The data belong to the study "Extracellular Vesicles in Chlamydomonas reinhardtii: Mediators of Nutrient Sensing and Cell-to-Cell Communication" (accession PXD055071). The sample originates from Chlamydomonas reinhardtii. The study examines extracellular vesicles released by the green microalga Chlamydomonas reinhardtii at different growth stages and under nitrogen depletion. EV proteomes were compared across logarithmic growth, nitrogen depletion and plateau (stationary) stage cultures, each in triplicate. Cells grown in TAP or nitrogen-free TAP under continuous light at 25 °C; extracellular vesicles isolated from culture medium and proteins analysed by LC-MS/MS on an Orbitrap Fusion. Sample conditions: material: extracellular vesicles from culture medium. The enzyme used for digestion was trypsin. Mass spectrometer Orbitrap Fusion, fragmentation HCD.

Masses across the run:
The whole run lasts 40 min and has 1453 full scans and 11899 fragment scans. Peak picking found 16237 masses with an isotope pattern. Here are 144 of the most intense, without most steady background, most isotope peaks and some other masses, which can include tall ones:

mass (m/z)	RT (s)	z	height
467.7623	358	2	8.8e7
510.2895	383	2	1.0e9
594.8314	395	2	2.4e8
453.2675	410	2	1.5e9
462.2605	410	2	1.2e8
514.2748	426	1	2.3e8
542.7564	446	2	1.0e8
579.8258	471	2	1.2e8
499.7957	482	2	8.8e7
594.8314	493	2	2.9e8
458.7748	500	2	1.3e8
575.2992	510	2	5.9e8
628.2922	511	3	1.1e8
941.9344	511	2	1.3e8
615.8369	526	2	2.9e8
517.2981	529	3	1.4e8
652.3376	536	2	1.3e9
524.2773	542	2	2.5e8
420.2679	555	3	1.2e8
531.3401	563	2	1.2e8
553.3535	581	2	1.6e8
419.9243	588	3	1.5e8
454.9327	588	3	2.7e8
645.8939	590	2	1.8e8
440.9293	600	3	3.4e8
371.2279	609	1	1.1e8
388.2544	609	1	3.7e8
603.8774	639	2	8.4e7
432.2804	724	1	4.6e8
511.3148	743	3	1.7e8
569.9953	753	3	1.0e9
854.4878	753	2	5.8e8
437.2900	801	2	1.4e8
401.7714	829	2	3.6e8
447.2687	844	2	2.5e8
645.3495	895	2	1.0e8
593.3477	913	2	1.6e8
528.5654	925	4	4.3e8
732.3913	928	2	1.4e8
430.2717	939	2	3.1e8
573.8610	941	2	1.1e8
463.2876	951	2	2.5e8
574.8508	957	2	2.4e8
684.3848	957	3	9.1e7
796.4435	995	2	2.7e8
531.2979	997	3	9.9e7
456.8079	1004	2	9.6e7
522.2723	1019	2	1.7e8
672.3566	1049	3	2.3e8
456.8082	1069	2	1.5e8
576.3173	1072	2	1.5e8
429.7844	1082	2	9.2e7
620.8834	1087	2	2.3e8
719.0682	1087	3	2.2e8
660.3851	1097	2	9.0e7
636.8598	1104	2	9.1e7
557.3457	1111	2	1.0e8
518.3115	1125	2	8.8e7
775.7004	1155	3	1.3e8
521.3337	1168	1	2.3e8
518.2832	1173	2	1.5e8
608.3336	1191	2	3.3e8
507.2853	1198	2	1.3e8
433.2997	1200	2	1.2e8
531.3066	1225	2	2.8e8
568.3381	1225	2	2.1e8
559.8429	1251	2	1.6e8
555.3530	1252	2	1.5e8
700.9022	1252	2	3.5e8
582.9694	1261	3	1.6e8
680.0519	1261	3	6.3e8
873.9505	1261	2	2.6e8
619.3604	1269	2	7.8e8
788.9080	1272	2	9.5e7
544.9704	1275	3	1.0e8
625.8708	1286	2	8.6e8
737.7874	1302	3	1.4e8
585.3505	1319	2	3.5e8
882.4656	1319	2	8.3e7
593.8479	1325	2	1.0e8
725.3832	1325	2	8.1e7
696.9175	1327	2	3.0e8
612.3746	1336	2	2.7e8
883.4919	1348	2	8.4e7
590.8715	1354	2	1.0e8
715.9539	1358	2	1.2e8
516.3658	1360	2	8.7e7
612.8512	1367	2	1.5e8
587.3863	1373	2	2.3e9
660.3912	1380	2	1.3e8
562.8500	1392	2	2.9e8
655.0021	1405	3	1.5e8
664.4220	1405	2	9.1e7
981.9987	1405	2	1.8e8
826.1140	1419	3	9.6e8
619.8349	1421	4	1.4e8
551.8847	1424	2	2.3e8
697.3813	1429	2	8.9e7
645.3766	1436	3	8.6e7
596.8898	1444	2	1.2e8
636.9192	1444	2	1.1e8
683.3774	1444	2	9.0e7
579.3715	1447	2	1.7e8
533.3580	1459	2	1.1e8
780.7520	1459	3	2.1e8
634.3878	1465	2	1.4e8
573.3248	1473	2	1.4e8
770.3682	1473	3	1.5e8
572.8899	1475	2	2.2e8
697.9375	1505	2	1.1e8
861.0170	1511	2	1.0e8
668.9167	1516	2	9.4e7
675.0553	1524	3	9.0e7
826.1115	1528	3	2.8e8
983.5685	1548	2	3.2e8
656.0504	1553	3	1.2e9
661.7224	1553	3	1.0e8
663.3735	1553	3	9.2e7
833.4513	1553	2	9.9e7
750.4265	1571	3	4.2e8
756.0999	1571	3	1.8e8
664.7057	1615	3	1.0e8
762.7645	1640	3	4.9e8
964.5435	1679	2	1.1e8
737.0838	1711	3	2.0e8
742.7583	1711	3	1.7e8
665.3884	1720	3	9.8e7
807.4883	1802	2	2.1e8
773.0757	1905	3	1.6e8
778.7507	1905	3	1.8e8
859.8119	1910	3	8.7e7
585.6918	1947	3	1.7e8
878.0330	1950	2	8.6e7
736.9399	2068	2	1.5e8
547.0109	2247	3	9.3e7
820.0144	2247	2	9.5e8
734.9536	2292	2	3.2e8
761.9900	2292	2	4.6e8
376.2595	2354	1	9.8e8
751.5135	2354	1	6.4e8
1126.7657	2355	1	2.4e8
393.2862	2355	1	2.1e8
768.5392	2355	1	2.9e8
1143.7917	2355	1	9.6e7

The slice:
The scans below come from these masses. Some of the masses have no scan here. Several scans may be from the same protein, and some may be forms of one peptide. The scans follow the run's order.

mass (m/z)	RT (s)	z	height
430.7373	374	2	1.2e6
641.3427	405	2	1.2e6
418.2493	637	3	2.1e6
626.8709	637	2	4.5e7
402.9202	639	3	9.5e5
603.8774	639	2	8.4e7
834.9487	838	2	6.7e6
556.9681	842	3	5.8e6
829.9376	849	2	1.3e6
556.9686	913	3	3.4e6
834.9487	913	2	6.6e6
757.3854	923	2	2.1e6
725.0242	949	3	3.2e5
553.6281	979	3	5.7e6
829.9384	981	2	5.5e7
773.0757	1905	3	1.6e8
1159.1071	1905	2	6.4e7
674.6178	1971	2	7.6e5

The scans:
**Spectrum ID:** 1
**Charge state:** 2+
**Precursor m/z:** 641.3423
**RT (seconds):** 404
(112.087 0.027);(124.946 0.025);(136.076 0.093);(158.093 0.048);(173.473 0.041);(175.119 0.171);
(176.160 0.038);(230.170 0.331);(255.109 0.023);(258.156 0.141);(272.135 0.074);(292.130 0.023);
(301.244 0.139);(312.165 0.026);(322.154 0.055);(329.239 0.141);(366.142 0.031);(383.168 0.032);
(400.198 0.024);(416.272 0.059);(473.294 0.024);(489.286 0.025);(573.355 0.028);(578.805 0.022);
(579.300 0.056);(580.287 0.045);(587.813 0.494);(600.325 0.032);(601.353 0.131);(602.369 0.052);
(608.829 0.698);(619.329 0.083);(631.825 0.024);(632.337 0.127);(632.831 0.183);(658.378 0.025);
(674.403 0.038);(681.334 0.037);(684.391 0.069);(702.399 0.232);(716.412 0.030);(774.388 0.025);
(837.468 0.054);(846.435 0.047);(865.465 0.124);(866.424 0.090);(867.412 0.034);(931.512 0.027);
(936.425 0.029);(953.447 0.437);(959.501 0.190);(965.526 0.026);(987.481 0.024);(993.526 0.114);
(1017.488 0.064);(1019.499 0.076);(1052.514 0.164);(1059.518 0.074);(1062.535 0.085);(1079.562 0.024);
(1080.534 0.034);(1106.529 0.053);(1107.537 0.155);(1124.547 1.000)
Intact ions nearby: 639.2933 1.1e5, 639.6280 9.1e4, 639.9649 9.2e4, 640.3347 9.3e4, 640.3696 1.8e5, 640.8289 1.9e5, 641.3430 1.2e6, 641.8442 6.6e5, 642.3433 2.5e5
Peak assignments: {"y1+": 175.119, "y4+": 580.287, "y5+": 681.334, "y8+": 953.447, "b1+": 329.239, "b2+": 416.272, "b3+": 473.294, "b4+": 601.353, "b5+": 702.399, "b6+": 865.465, "b7+": 993.526, "y1-NH3+": 158.093, "y2-NH3+": 272.135, "y3-NH3+": 400.198, "y8-NH3+": 936.425, "b5-H2O+": 684.391, "a1+": 301.244, "a4+": 573.355, "a5+": 674.403, "a6+": 837.468, "a7+": 965.526, "p-H2O++": 632.337, "p-NH3++": 632.831, "Imm-R-NH3": 112.087, "Imm-Y": 136.076, "tag ion": 230.170}
Possible peptides:
- (tmt)-VSGQTYQNR (99%)
From: Uncharacterized protein (CHLRE_18g750047v5, A0A2K3CNK7)

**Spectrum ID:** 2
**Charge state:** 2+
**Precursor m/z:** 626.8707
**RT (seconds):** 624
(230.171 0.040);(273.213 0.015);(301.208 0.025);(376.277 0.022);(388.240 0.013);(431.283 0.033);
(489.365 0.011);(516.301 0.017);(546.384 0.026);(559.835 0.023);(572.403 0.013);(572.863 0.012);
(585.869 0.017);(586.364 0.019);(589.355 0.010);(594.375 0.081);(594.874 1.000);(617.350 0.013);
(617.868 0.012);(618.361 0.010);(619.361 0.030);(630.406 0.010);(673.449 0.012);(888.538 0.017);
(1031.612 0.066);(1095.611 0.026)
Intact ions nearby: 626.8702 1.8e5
Peak assignments: {"y1+": 376.277, "y2+": 489.365, "b1+": 301.208, "b2+": 388.240, "b3+": 516.301, "b4+": 617.350, "y3-CH4SO+": 572.403, "y4-CH4SO+": 673.449, "y6-CH4SO+": 888.538, "a1+": 273.213, "a4+": 589.355, "p-CH4SO++": 594.874, "p-H2O++": 617.868, "p-NH3++": 618.361, "tag ion": 230.171}
Possible peptides:
- (tmt)-ASQTM(ox)LK(tmt) (90%)
From: Uncharacterized protein (CHLRE_18g750047v5, A0A2K3CNK7)

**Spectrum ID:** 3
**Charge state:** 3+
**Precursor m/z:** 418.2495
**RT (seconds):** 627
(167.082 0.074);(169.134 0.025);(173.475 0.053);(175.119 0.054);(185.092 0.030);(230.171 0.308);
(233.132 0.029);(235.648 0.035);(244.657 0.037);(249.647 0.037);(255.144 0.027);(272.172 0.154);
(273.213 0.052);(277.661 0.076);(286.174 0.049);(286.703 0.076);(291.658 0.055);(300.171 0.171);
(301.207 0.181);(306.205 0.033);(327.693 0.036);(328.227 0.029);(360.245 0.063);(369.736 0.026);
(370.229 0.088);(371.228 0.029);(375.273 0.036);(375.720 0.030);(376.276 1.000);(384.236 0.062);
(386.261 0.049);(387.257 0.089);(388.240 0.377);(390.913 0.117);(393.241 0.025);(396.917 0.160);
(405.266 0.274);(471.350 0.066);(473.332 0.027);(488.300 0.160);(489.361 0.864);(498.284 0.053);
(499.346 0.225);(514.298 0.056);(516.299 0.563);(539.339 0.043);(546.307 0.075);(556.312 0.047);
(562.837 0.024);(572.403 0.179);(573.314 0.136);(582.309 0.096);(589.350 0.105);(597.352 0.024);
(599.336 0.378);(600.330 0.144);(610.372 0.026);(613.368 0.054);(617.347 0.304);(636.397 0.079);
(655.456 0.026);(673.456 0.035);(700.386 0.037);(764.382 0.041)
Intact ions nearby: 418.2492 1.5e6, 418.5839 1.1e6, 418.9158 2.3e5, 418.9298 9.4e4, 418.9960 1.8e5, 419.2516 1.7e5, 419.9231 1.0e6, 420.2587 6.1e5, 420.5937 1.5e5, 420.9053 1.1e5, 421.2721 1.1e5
The same neutral mass as scan 2, at another charge and at about the same time. Shared peaks include scan 2's b1+, b2+, b3+, b4+, y1+ and y2+.
Peak assignments: {"y1+": 376.276, "y2+": 489.361, "y3+": 636.397, "b1+": 301.207, "b2+": 388.240, "b3+": 516.299, "b4+": 617.347, "b5+": 764.382, "y2-H2O+": 471.350, "b2-H2O+": 370.229, "b3-H2O+": 498.284, "b4-H2O+": 599.336, "b5-CH4SO+": 700.386, "a1+": 273.213, "a2+": 360.245, "a3+": 488.300, "a4+": 589.350, "p-CH4SO+++": 396.917, "tag ion": 230.171}
Possible peptides:
- (tmt)-ASQTM(ox)LK(tmt) (99%)
From: Uncharacterized protein (CHLRE_18g750047v5, A0A2K3CNK7)

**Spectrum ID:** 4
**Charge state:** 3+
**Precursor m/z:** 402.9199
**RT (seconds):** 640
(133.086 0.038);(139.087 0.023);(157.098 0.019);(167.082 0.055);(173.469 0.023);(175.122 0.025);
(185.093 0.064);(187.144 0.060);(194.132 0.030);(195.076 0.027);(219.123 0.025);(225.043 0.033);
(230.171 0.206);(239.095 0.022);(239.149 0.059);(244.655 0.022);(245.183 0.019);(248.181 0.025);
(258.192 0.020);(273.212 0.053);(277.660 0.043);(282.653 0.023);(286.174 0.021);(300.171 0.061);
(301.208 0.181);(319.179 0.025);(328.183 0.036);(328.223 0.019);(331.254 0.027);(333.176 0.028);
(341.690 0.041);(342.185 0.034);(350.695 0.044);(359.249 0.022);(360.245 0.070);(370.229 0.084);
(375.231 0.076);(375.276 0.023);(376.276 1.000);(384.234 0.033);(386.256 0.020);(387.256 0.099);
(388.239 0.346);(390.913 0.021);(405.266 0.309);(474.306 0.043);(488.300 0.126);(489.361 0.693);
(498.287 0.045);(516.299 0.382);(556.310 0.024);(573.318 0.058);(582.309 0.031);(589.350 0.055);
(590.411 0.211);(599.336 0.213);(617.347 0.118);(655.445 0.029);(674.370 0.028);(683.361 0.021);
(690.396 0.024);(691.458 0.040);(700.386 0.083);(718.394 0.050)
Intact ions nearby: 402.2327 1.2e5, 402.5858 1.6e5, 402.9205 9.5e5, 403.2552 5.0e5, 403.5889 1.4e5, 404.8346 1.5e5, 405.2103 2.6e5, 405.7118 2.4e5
Peak assignments: {"y1+": 376.276, "y2+": 489.361, "y2++": 245.183, "y3+": 590.411, "y4+": 691.458, "b1+": 301.208, "b2+": 388.239, "b3+": 516.299, "b4+": 617.347, "b5+": 718.394, "y1-NH3+": 359.249, "b2-H2O+": 370.229, "b3-H2O+": 498.287, "b4-H2O+": 599.336, "b5-H2O+": 700.386, "a1+": 273.212, "a2+": 360.245, "a3+": 488.300, "a4+": 589.350, "a5+": 690.396, "tag ion": 230.171}
Possible peptides:
- (tmt)-ASQTTLK(tmt) (99%)
From: Uncharacterized protein (CHLRE_18g750047v5, A0A2K3CNK7)

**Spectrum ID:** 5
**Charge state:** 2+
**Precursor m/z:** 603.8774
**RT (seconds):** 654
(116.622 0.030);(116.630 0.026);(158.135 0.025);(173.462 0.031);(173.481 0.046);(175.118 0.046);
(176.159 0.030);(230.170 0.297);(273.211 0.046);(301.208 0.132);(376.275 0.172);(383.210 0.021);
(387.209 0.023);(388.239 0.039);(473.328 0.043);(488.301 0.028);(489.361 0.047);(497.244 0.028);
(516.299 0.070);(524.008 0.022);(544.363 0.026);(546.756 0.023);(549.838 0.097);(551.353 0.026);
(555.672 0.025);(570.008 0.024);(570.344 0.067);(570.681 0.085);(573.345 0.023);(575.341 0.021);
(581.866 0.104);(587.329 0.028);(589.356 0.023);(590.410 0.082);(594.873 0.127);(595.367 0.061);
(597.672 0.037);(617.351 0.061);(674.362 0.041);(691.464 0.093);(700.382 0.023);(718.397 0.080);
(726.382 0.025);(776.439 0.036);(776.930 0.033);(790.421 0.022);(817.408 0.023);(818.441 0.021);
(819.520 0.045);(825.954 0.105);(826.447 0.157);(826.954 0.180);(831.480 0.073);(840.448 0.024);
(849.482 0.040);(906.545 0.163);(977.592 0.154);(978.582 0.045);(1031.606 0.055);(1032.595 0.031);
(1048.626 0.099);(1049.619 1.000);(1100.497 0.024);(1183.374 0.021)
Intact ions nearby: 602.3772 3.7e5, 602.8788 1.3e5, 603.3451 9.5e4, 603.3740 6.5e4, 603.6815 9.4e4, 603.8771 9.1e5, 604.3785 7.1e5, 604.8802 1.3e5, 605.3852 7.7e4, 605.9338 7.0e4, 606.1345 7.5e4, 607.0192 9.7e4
The same neutral mass as scan 4, at another charge and at about the same time. Shared peaks include that scan's b2+, b3+, b4+, b5+, y1+, y2+, y3+ and y4+.
Peak assignments: {"y1+": 376.275, "y2+": 489.361, "y3+": 590.410, "y4+": 691.464, "y5+": 819.520, "y6+": 906.545, "b1+": 301.208, "b2+": 388.239, "b3+": 516.299, "b4+": 617.351, "b5+": 718.397, "b6+": 831.480, "b5-H2O+": 700.382, "a1+": 273.211, "a3+": 488.301, "a4+": 589.356, "p-H2O++": 594.873, "p-NH3++": 595.367, "tag ion": 230.170}
Possible peptides:
- (tmt)-ASQTTLK(tmt) (99%)
From: Uncharacterized protein (CHLRE_18g750047v5, A0A2K3CNK7)

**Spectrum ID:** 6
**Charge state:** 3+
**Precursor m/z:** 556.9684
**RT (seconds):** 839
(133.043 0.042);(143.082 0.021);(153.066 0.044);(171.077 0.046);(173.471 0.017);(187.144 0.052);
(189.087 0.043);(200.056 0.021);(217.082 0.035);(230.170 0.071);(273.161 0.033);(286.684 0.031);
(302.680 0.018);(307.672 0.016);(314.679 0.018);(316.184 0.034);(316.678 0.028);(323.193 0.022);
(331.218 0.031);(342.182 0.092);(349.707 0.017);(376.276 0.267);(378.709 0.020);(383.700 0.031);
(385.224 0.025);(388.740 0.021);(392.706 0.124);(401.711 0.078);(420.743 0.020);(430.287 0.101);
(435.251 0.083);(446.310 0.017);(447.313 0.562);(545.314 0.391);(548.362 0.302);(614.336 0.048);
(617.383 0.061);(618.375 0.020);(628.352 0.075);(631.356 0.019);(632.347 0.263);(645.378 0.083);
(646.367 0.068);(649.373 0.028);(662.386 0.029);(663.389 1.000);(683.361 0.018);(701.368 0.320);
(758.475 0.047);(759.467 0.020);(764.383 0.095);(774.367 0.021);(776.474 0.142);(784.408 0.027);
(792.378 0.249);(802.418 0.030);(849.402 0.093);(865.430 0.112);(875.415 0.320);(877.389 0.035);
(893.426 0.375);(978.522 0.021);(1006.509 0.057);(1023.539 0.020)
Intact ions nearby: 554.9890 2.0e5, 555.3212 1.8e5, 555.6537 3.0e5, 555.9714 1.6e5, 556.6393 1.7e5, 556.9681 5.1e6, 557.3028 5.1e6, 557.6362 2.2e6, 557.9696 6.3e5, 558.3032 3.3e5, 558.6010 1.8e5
Peak assignments: {"y1+": 376.276, "y2+": 447.313, "y3+": 548.362, "y4+": 663.389, "y5+": 776.474, "y5++": 388.740, "b1+": 331.218, "b2+": 430.287, "b3+": 545.314, "b4+": 632.347, "b5+": 792.378, "b6+": 893.426, "b7+": 1006.509, "y4-H2O+": 645.378, "y4-NH3+": 646.367, "y4-H2O++": 323.193, "b4-H2O+": 614.336, "b5-H2O+": 774.367, "b6-H2O+": 875.415, "a5+": 764.383, "a6+": 865.430, "a7+": 978.522, "internal N(deam)T-CO": 189.087, "internal N(deam)T": 217.082, "Imm-C(cam)": 133.043, "tag ion": 230.170}
Possible peptides:
- (tmt)-TVDSC(cam)TLN(deam)TAK(tmt) (99%)
From: Uncharacterized protein (CHLRE_18g750047v5, A0A2K3CNK7)

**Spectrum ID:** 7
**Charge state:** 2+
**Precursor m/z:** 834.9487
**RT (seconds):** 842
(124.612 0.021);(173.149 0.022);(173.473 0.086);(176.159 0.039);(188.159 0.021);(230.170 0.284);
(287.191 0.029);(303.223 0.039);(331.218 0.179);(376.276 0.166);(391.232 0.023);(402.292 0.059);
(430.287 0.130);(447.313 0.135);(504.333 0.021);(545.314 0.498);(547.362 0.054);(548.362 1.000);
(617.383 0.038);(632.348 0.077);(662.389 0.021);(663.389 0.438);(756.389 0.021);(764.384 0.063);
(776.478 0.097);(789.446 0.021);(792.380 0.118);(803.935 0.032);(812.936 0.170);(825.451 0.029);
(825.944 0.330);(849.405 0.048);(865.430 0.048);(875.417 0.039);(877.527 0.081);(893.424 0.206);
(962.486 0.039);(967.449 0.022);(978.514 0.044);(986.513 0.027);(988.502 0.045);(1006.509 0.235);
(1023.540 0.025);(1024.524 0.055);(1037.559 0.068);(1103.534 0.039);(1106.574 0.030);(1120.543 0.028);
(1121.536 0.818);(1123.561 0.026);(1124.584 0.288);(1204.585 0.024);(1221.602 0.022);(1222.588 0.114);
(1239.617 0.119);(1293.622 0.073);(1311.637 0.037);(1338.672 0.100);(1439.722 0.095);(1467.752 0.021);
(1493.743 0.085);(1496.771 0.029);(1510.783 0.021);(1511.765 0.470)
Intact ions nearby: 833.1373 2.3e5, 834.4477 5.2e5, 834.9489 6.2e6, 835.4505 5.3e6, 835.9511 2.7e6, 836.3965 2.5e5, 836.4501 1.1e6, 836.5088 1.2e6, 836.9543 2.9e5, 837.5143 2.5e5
The same neutral mass as scan 6, at another charge and at about the same time. The peaks in common include that scan's b5+, b6+, b7+, y1+, y2+, y3+, y4+ and y5+.
Peak assignments: {"y1+": 376.276, "y2+": 447.313, "y3+": 548.362, "y4+": 663.389, "y5+": 776.478, "y6+": 877.527, "y7+": 1037.559, "y8+": 1124.584, "y9+": 1239.617, "y10+": 1338.672, "b1+": 331.218, "b2+": 430.287, "b3+": 545.314, "b4+": 632.348, "b5+": 792.380, "b6+": 893.424, "b7+": 1006.509, "b8+": 1121.536, "b9+": 1222.588, "b10+": 1293.622, "y8-H2O+": 1106.574, "y9-H2O+": 1221.602, "b6-H2O+": 875.417, "b7-H2O+": 988.502, "b8-H2O+": 1103.534, "a1+": 303.223, "a2+": 402.292, "a5+": 764.384, "a6+": 865.430, "a7+": 978.514, "p-H2O++": 825.944, "tag ion": 230.170}
Possible peptides:
- (tmt)-TVDSC(cam)TLN(deam)TAK(tmt) (99%)
From: Uncharacterized protein (CHLRE_18g750047v5, A0A2K3CNK7)

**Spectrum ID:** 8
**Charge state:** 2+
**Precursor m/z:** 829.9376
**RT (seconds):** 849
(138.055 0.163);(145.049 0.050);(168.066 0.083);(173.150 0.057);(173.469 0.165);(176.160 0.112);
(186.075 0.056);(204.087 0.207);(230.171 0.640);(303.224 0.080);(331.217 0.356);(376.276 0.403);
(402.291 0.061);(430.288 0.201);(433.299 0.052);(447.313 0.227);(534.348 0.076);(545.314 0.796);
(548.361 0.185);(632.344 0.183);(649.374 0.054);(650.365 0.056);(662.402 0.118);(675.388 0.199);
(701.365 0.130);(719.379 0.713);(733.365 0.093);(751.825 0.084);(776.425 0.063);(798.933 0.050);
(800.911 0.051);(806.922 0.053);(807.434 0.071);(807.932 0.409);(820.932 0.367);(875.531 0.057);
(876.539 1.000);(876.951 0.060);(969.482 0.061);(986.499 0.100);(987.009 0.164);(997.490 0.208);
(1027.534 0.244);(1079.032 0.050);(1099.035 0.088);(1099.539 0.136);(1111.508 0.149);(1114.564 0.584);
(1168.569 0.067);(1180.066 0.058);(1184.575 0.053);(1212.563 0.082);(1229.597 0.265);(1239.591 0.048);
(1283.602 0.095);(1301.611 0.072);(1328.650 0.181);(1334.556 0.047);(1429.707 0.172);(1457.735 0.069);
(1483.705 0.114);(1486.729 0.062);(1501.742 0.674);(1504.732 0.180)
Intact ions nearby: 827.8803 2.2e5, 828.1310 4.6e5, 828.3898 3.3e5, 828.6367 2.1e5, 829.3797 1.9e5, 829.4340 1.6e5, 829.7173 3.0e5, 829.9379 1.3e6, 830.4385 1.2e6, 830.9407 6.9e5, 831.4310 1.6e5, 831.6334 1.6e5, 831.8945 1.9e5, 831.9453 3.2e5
Relative to scan 7, this peptide measures about 10.02 Da lighter. The peaks in common include that scan's b1+, b2+, b3+, b4+, y1+, y2+ and y3+. Moved by the same mass: that scan's b8+ to 1111.508, b9+ to 1212.563, b10+ to 1283.602, y7+ to 1027.534, y8+ to 1114.564.
Peak assignments: {"y1+": 376.276, "y2+": 447.313, "y3+": 548.361, "y4+": 662.402, "y6+": 876.539, "y7+": 1027.534, "y8+": 1114.564, "y9+": 1229.597, "y10+": 1328.650, "b1+": 331.217, "b2+": 430.288, "b3+": 545.314, "b4+": 632.344, "b8+": 1111.508, "b9+": 1212.563, "b10+": 1283.602, "a1+": 303.224, "a2+": 402.291, "a9+": 1184.575, "p-H2O++": 820.932, "tag ion": 230.171}
Possible peptides:
- (tmt)-TVDSC(triox)TLNTAK(tmt) (90%)
From: Uncharacterized protein (CHLRE_18g750047v5, A0A2K3CNK7)

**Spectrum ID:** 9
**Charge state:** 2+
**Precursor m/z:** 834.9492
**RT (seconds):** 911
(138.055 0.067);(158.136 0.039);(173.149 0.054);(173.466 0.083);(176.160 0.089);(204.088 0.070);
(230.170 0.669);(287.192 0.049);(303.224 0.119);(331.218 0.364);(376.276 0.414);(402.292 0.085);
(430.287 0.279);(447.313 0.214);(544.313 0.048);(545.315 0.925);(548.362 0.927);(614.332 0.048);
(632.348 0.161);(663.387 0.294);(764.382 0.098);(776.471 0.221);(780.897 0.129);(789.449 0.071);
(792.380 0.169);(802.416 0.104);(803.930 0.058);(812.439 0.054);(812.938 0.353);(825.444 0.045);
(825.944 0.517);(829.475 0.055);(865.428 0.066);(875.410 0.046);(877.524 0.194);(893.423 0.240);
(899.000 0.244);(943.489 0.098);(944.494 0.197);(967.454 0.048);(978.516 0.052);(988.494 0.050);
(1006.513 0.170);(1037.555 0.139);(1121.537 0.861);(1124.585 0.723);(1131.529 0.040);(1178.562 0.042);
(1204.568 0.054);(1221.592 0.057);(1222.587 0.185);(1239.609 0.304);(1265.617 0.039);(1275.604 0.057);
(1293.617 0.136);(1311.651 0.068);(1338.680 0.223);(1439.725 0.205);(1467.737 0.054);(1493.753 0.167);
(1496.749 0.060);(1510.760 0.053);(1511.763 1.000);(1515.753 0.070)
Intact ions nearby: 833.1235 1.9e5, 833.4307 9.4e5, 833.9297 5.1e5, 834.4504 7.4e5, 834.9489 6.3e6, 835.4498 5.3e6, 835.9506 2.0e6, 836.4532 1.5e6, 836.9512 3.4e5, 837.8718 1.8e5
Same neutral mass as scan 6, at another charge. Shared peaks include that scan's b5+, b6+, b7+, y1+, y2+, y3+, y4+ and y5+.
Peak assignments: {"y1+": 376.276, "y2+": 447.313, "y3+": 548.362, "y4+": 663.387, "y5+": 776.471, "y6+": 877.524, "y7+": 1037.555, "y8+": 1124.585, "y9+": 1239.609, "y10+": 1338.680, "b1+": 331.218, "b2+": 430.287, "b3+": 545.315, "b4+": 632.348, "b5+": 792.380, "b6+": 893.423, "b7+": 1006.513, "b8+": 1121.537, "b9+": 1222.587, "b10+": 1293.617, "y9-H2O+": 1221.592, "b4-H2O+": 614.332, "b6-H2O+": 875.410, "b7-H2O+": 988.494, "b9-H2O+": 1204.568, "b10-H2O+": 1275.604, "a1+": 303.224, "a2+": 402.292, "a5+": 764.382, "a6+": 865.428, "a7+": 978.516, "p-H2O++": 825.944, "tag ion": 230.170}
Possible peptides:
- (tmt)-TVDSC(cam)TLN(deam)TAK(tmt) (99%)
From: Uncharacterized protein (CHLRE_18g750047v5, A0A2K3CNK7)

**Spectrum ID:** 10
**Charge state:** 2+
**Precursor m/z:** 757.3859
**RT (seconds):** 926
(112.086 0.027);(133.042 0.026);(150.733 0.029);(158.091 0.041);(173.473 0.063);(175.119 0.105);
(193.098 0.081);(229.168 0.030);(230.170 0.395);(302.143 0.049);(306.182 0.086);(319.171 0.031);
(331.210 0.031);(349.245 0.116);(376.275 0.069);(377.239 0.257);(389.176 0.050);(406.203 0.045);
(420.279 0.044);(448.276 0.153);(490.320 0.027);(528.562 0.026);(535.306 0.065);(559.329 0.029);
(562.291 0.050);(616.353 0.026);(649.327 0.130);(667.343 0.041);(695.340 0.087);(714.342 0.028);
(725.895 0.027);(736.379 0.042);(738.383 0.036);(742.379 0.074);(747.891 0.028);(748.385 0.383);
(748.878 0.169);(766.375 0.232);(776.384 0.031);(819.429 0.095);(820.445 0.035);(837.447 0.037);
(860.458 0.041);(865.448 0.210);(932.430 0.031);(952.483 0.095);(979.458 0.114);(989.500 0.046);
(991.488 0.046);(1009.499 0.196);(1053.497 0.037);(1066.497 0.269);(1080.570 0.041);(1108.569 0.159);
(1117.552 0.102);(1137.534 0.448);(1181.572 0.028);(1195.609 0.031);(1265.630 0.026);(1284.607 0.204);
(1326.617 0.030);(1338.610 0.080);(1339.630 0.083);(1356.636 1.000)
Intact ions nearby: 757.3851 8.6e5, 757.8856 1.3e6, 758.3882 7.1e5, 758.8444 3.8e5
Peak assignments: {"y1+": 175.119, "y3+": 319.171, "y4+": 406.203, "y6+": 562.291, "y7+": 649.327, "y8+": 748.385, "y9+": 819.429, "y10+": 979.458, "y11+": 1066.497, "y12+": 1137.534, "b1+": 377.239, "b2+": 448.276, "b3+": 535.306, "b4+": 695.340, "b5+": 766.375, "b6+": 865.448, "b7+": 952.483, "b8+": 1009.499, "b9+": 1108.569, "b10+": 1195.609, "b12+": 1339.630, "y1-NH3+": 158.091, "y3-NH3+": 302.143, "y4-NH3+": 389.176, "b8-H2O+": 991.488, "a1+": 349.245, "a2+": 420.279, "a4+": 667.343, "a5+": 738.383, "a6+": 837.447, "a9+": 1080.570, "p-NH3++": 748.878, "Imm-R-NH3": 112.086, "Imm-C(cam)": 133.042, "tag ion": 230.170}
Possible peptides:
- (tmt)-FASC(cam)AVSGVSSGR (99%)
From: Uncharacterized protein (CHLRE_18g750047v5, A0A2K3CNK7)

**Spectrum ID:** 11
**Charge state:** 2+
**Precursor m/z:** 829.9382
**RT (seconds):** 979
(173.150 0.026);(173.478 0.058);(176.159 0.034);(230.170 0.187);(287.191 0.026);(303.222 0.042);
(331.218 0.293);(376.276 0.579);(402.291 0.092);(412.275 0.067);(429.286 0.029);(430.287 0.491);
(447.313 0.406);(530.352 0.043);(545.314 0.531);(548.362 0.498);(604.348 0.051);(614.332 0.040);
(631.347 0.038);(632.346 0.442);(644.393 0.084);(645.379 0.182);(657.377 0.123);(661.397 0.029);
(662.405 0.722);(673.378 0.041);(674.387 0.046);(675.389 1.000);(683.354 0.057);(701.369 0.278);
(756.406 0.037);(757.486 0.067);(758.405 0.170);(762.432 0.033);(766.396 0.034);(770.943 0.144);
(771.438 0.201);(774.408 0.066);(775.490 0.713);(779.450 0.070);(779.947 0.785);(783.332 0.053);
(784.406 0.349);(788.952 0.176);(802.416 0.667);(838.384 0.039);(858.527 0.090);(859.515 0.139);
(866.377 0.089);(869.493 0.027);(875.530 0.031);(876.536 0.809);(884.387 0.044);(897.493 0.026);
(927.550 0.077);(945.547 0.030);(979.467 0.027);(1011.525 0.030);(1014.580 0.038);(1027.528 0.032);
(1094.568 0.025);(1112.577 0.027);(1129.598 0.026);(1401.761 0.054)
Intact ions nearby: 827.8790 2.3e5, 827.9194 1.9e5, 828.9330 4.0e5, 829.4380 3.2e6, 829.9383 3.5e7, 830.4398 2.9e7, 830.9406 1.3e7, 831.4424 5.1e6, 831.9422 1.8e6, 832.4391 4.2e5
The same precursor as scan 8, but 2 min later. Recurring here: scan 8's b3+, b4+, y1+, y2+, y3+, y4+, y6+ and y7+.
Peak assignments: {"y1+": 376.276, "y2+": 447.313, "y3+": 548.362, "y4+": 662.405, "y5+": 775.490, "y6+": 876.536, "y7+": 1027.528, "b1+": 331.218, "b2+": 430.287, "b3+": 545.314, "b4+": 632.346, "b6+": 884.387, "y3-H2O+": 530.352, "y4-H2O+": 644.393, "y4-NH3+": 645.379, "y6-H2O+": 858.527, "y6-NH3+": 859.515, "b2-H2O+": 412.275, "b4-H2O+": 614.332, "b6-H2O+": 866.377, "b7-H2O+": 979.467, "a1+": 303.222, "a2+": 402.291, "a4+": 604.348, "tag ion": 230.170}
Possible peptides:
- (tmt)-TVDSC(triox)TLNTAK(tmt) (90%)
From: Uncharacterized protein (CHLRE_18g750047v5, A0A2K3CNK7)

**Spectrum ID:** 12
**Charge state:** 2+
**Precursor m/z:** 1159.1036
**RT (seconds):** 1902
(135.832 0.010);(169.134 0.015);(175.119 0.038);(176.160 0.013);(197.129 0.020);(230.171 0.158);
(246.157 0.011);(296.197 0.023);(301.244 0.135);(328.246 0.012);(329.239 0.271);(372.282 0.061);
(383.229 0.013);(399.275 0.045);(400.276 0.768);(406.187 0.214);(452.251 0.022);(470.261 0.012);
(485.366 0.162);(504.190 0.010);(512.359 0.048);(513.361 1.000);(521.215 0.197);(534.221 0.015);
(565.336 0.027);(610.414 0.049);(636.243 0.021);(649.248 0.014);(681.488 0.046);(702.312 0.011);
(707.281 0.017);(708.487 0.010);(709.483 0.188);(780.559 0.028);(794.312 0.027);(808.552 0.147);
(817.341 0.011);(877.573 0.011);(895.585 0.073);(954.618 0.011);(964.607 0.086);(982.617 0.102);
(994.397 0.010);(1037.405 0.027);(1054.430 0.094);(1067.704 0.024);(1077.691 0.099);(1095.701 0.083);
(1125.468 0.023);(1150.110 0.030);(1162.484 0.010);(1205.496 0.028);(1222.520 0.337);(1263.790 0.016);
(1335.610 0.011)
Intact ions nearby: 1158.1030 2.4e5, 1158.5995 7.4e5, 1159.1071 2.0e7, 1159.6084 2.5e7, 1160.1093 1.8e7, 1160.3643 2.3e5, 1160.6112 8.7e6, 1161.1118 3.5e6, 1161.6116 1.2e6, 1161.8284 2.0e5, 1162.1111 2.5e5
Peak assignments: {"y1+": 175.119, "y2+": 246.157, "y3+": 406.187, "y4+": 521.215, "y5+": 636.243, "y6+": 707.281, "y7+": 794.312, "y9+": 1054.430, "y10+": 1125.468, "y11+": 1222.520, "y12+": 1335.610, "b1+": 329.239, "b2+": 400.276, "b3+": 513.361, "b4+": 610.414, "b5+": 709.483, "b6+": 808.552, "b7+": 895.585, "b8+": 982.617, "b9+": 1095.701, "b11+": 1263.790, "y4-NH3+": 504.190, "y9-NH3+": 1037.405, "y11-NH3+": 1205.496, "b7-H2O+": 877.573, "b8-H2O+": 964.607, "b9-H2O+": 1077.691, "a1+": 301.244, "a2+": 372.282, "a3+": 485.366, "a5+": 681.488, "a6+": 780.559, "a8+": 954.618, "a9+": 1067.704, "p-H2O++": 1150.110, "internal PV-CO": 169.134, "internal PV": 197.129, "internal PVV": 296.197, "internal PVVS": 383.229, "internal PVVSS": 470.261, "internal PYSAD": 534.221, "internal PYSADD": 649.248, "tag ion": 230.171}
Possible peptides:
- (tmt)-VALPVVSSIPAPYSADDC(cam)AR (99%)
From: Uncharacterized protein (CHLRE_18g750047v5, A0A2K3CNK7)

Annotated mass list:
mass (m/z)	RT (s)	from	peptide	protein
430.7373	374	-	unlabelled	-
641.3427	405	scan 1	(tmt)-VSGQTYQNR	Uncharacterized protein (A0A2K3CNK7)
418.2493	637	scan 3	(tmt)-ASQTM(ox)LK(tmt)	Uncharacterized protein (A0A2K3CNK7)
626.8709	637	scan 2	(tmt)-ASQTM(ox)LK(tmt)	Uncharacterized protein (A0A2K3CNK7)
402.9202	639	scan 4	(tmt)-ASQTTLK(tmt)	Uncharacterized protein (A0A2K3CNK7)
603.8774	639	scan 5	(tmt)-ASQTTLK(tmt)	Uncharacterized protein (A0A2K3CNK7)
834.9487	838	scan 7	(tmt)-TVDSC(cam)TLN(deam)TAK(tmt)	Uncharacterized protein (A0A2K3CNK7)
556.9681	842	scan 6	(tmt)-TVDSC(cam)TLN(deam)TAK(tmt)	Uncharacterized protein (A0A2K3CNK7)
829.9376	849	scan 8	(tmt)-TVDSC(triox)TLNTAK(tmt)	Uncharacterized protein (A0A2K3CNK7)
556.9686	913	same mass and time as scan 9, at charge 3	(tmt)-TVDSC(cam)TLN(deam)TAK(tmt)	Uncharacterized protein (A0A2K3CNK7)
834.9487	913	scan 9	(tmt)-TVDSC(cam)TLN(deam)TAK(tmt)	Uncharacterized protein (A0A2K3CNK7)
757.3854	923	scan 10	(tmt)-FASC(cam)AVSGVSSGR	Uncharacterized protein (A0A2K3CNK7)
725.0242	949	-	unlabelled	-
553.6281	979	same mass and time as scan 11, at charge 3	(tmt)-TVDSC(triox)TLNTAK(tmt)	Uncharacterized protein (A0A2K3CNK7)
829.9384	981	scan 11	(tmt)-TVDSC(triox)TLNTAK(tmt)	Uncharacterized protein (A0A2K3CNK7)
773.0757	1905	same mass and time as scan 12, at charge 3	(tmt)-VALPVVSSIPAPYSADDC(cam)AR	Uncharacterized protein (A0A2K3CNK7)
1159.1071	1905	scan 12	(tmt)-VALPVVSSIPAPYSADDC(cam)AR	Uncharacterized protein (A0A2K3CNK7)
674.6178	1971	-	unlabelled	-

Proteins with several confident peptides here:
- Scans 1, 2, 3, 4, 5, 6, 7, 8, 9, 10, 11 and 12: 6 peptides of Uncharacterized protein (CHLRE_18g750047v5, A0A2K3CNK7). These scans cover residues 462-481, 635-641, 843-849, 1021-1031, 1275-1283 and 1346-1358 of its 4534 residues.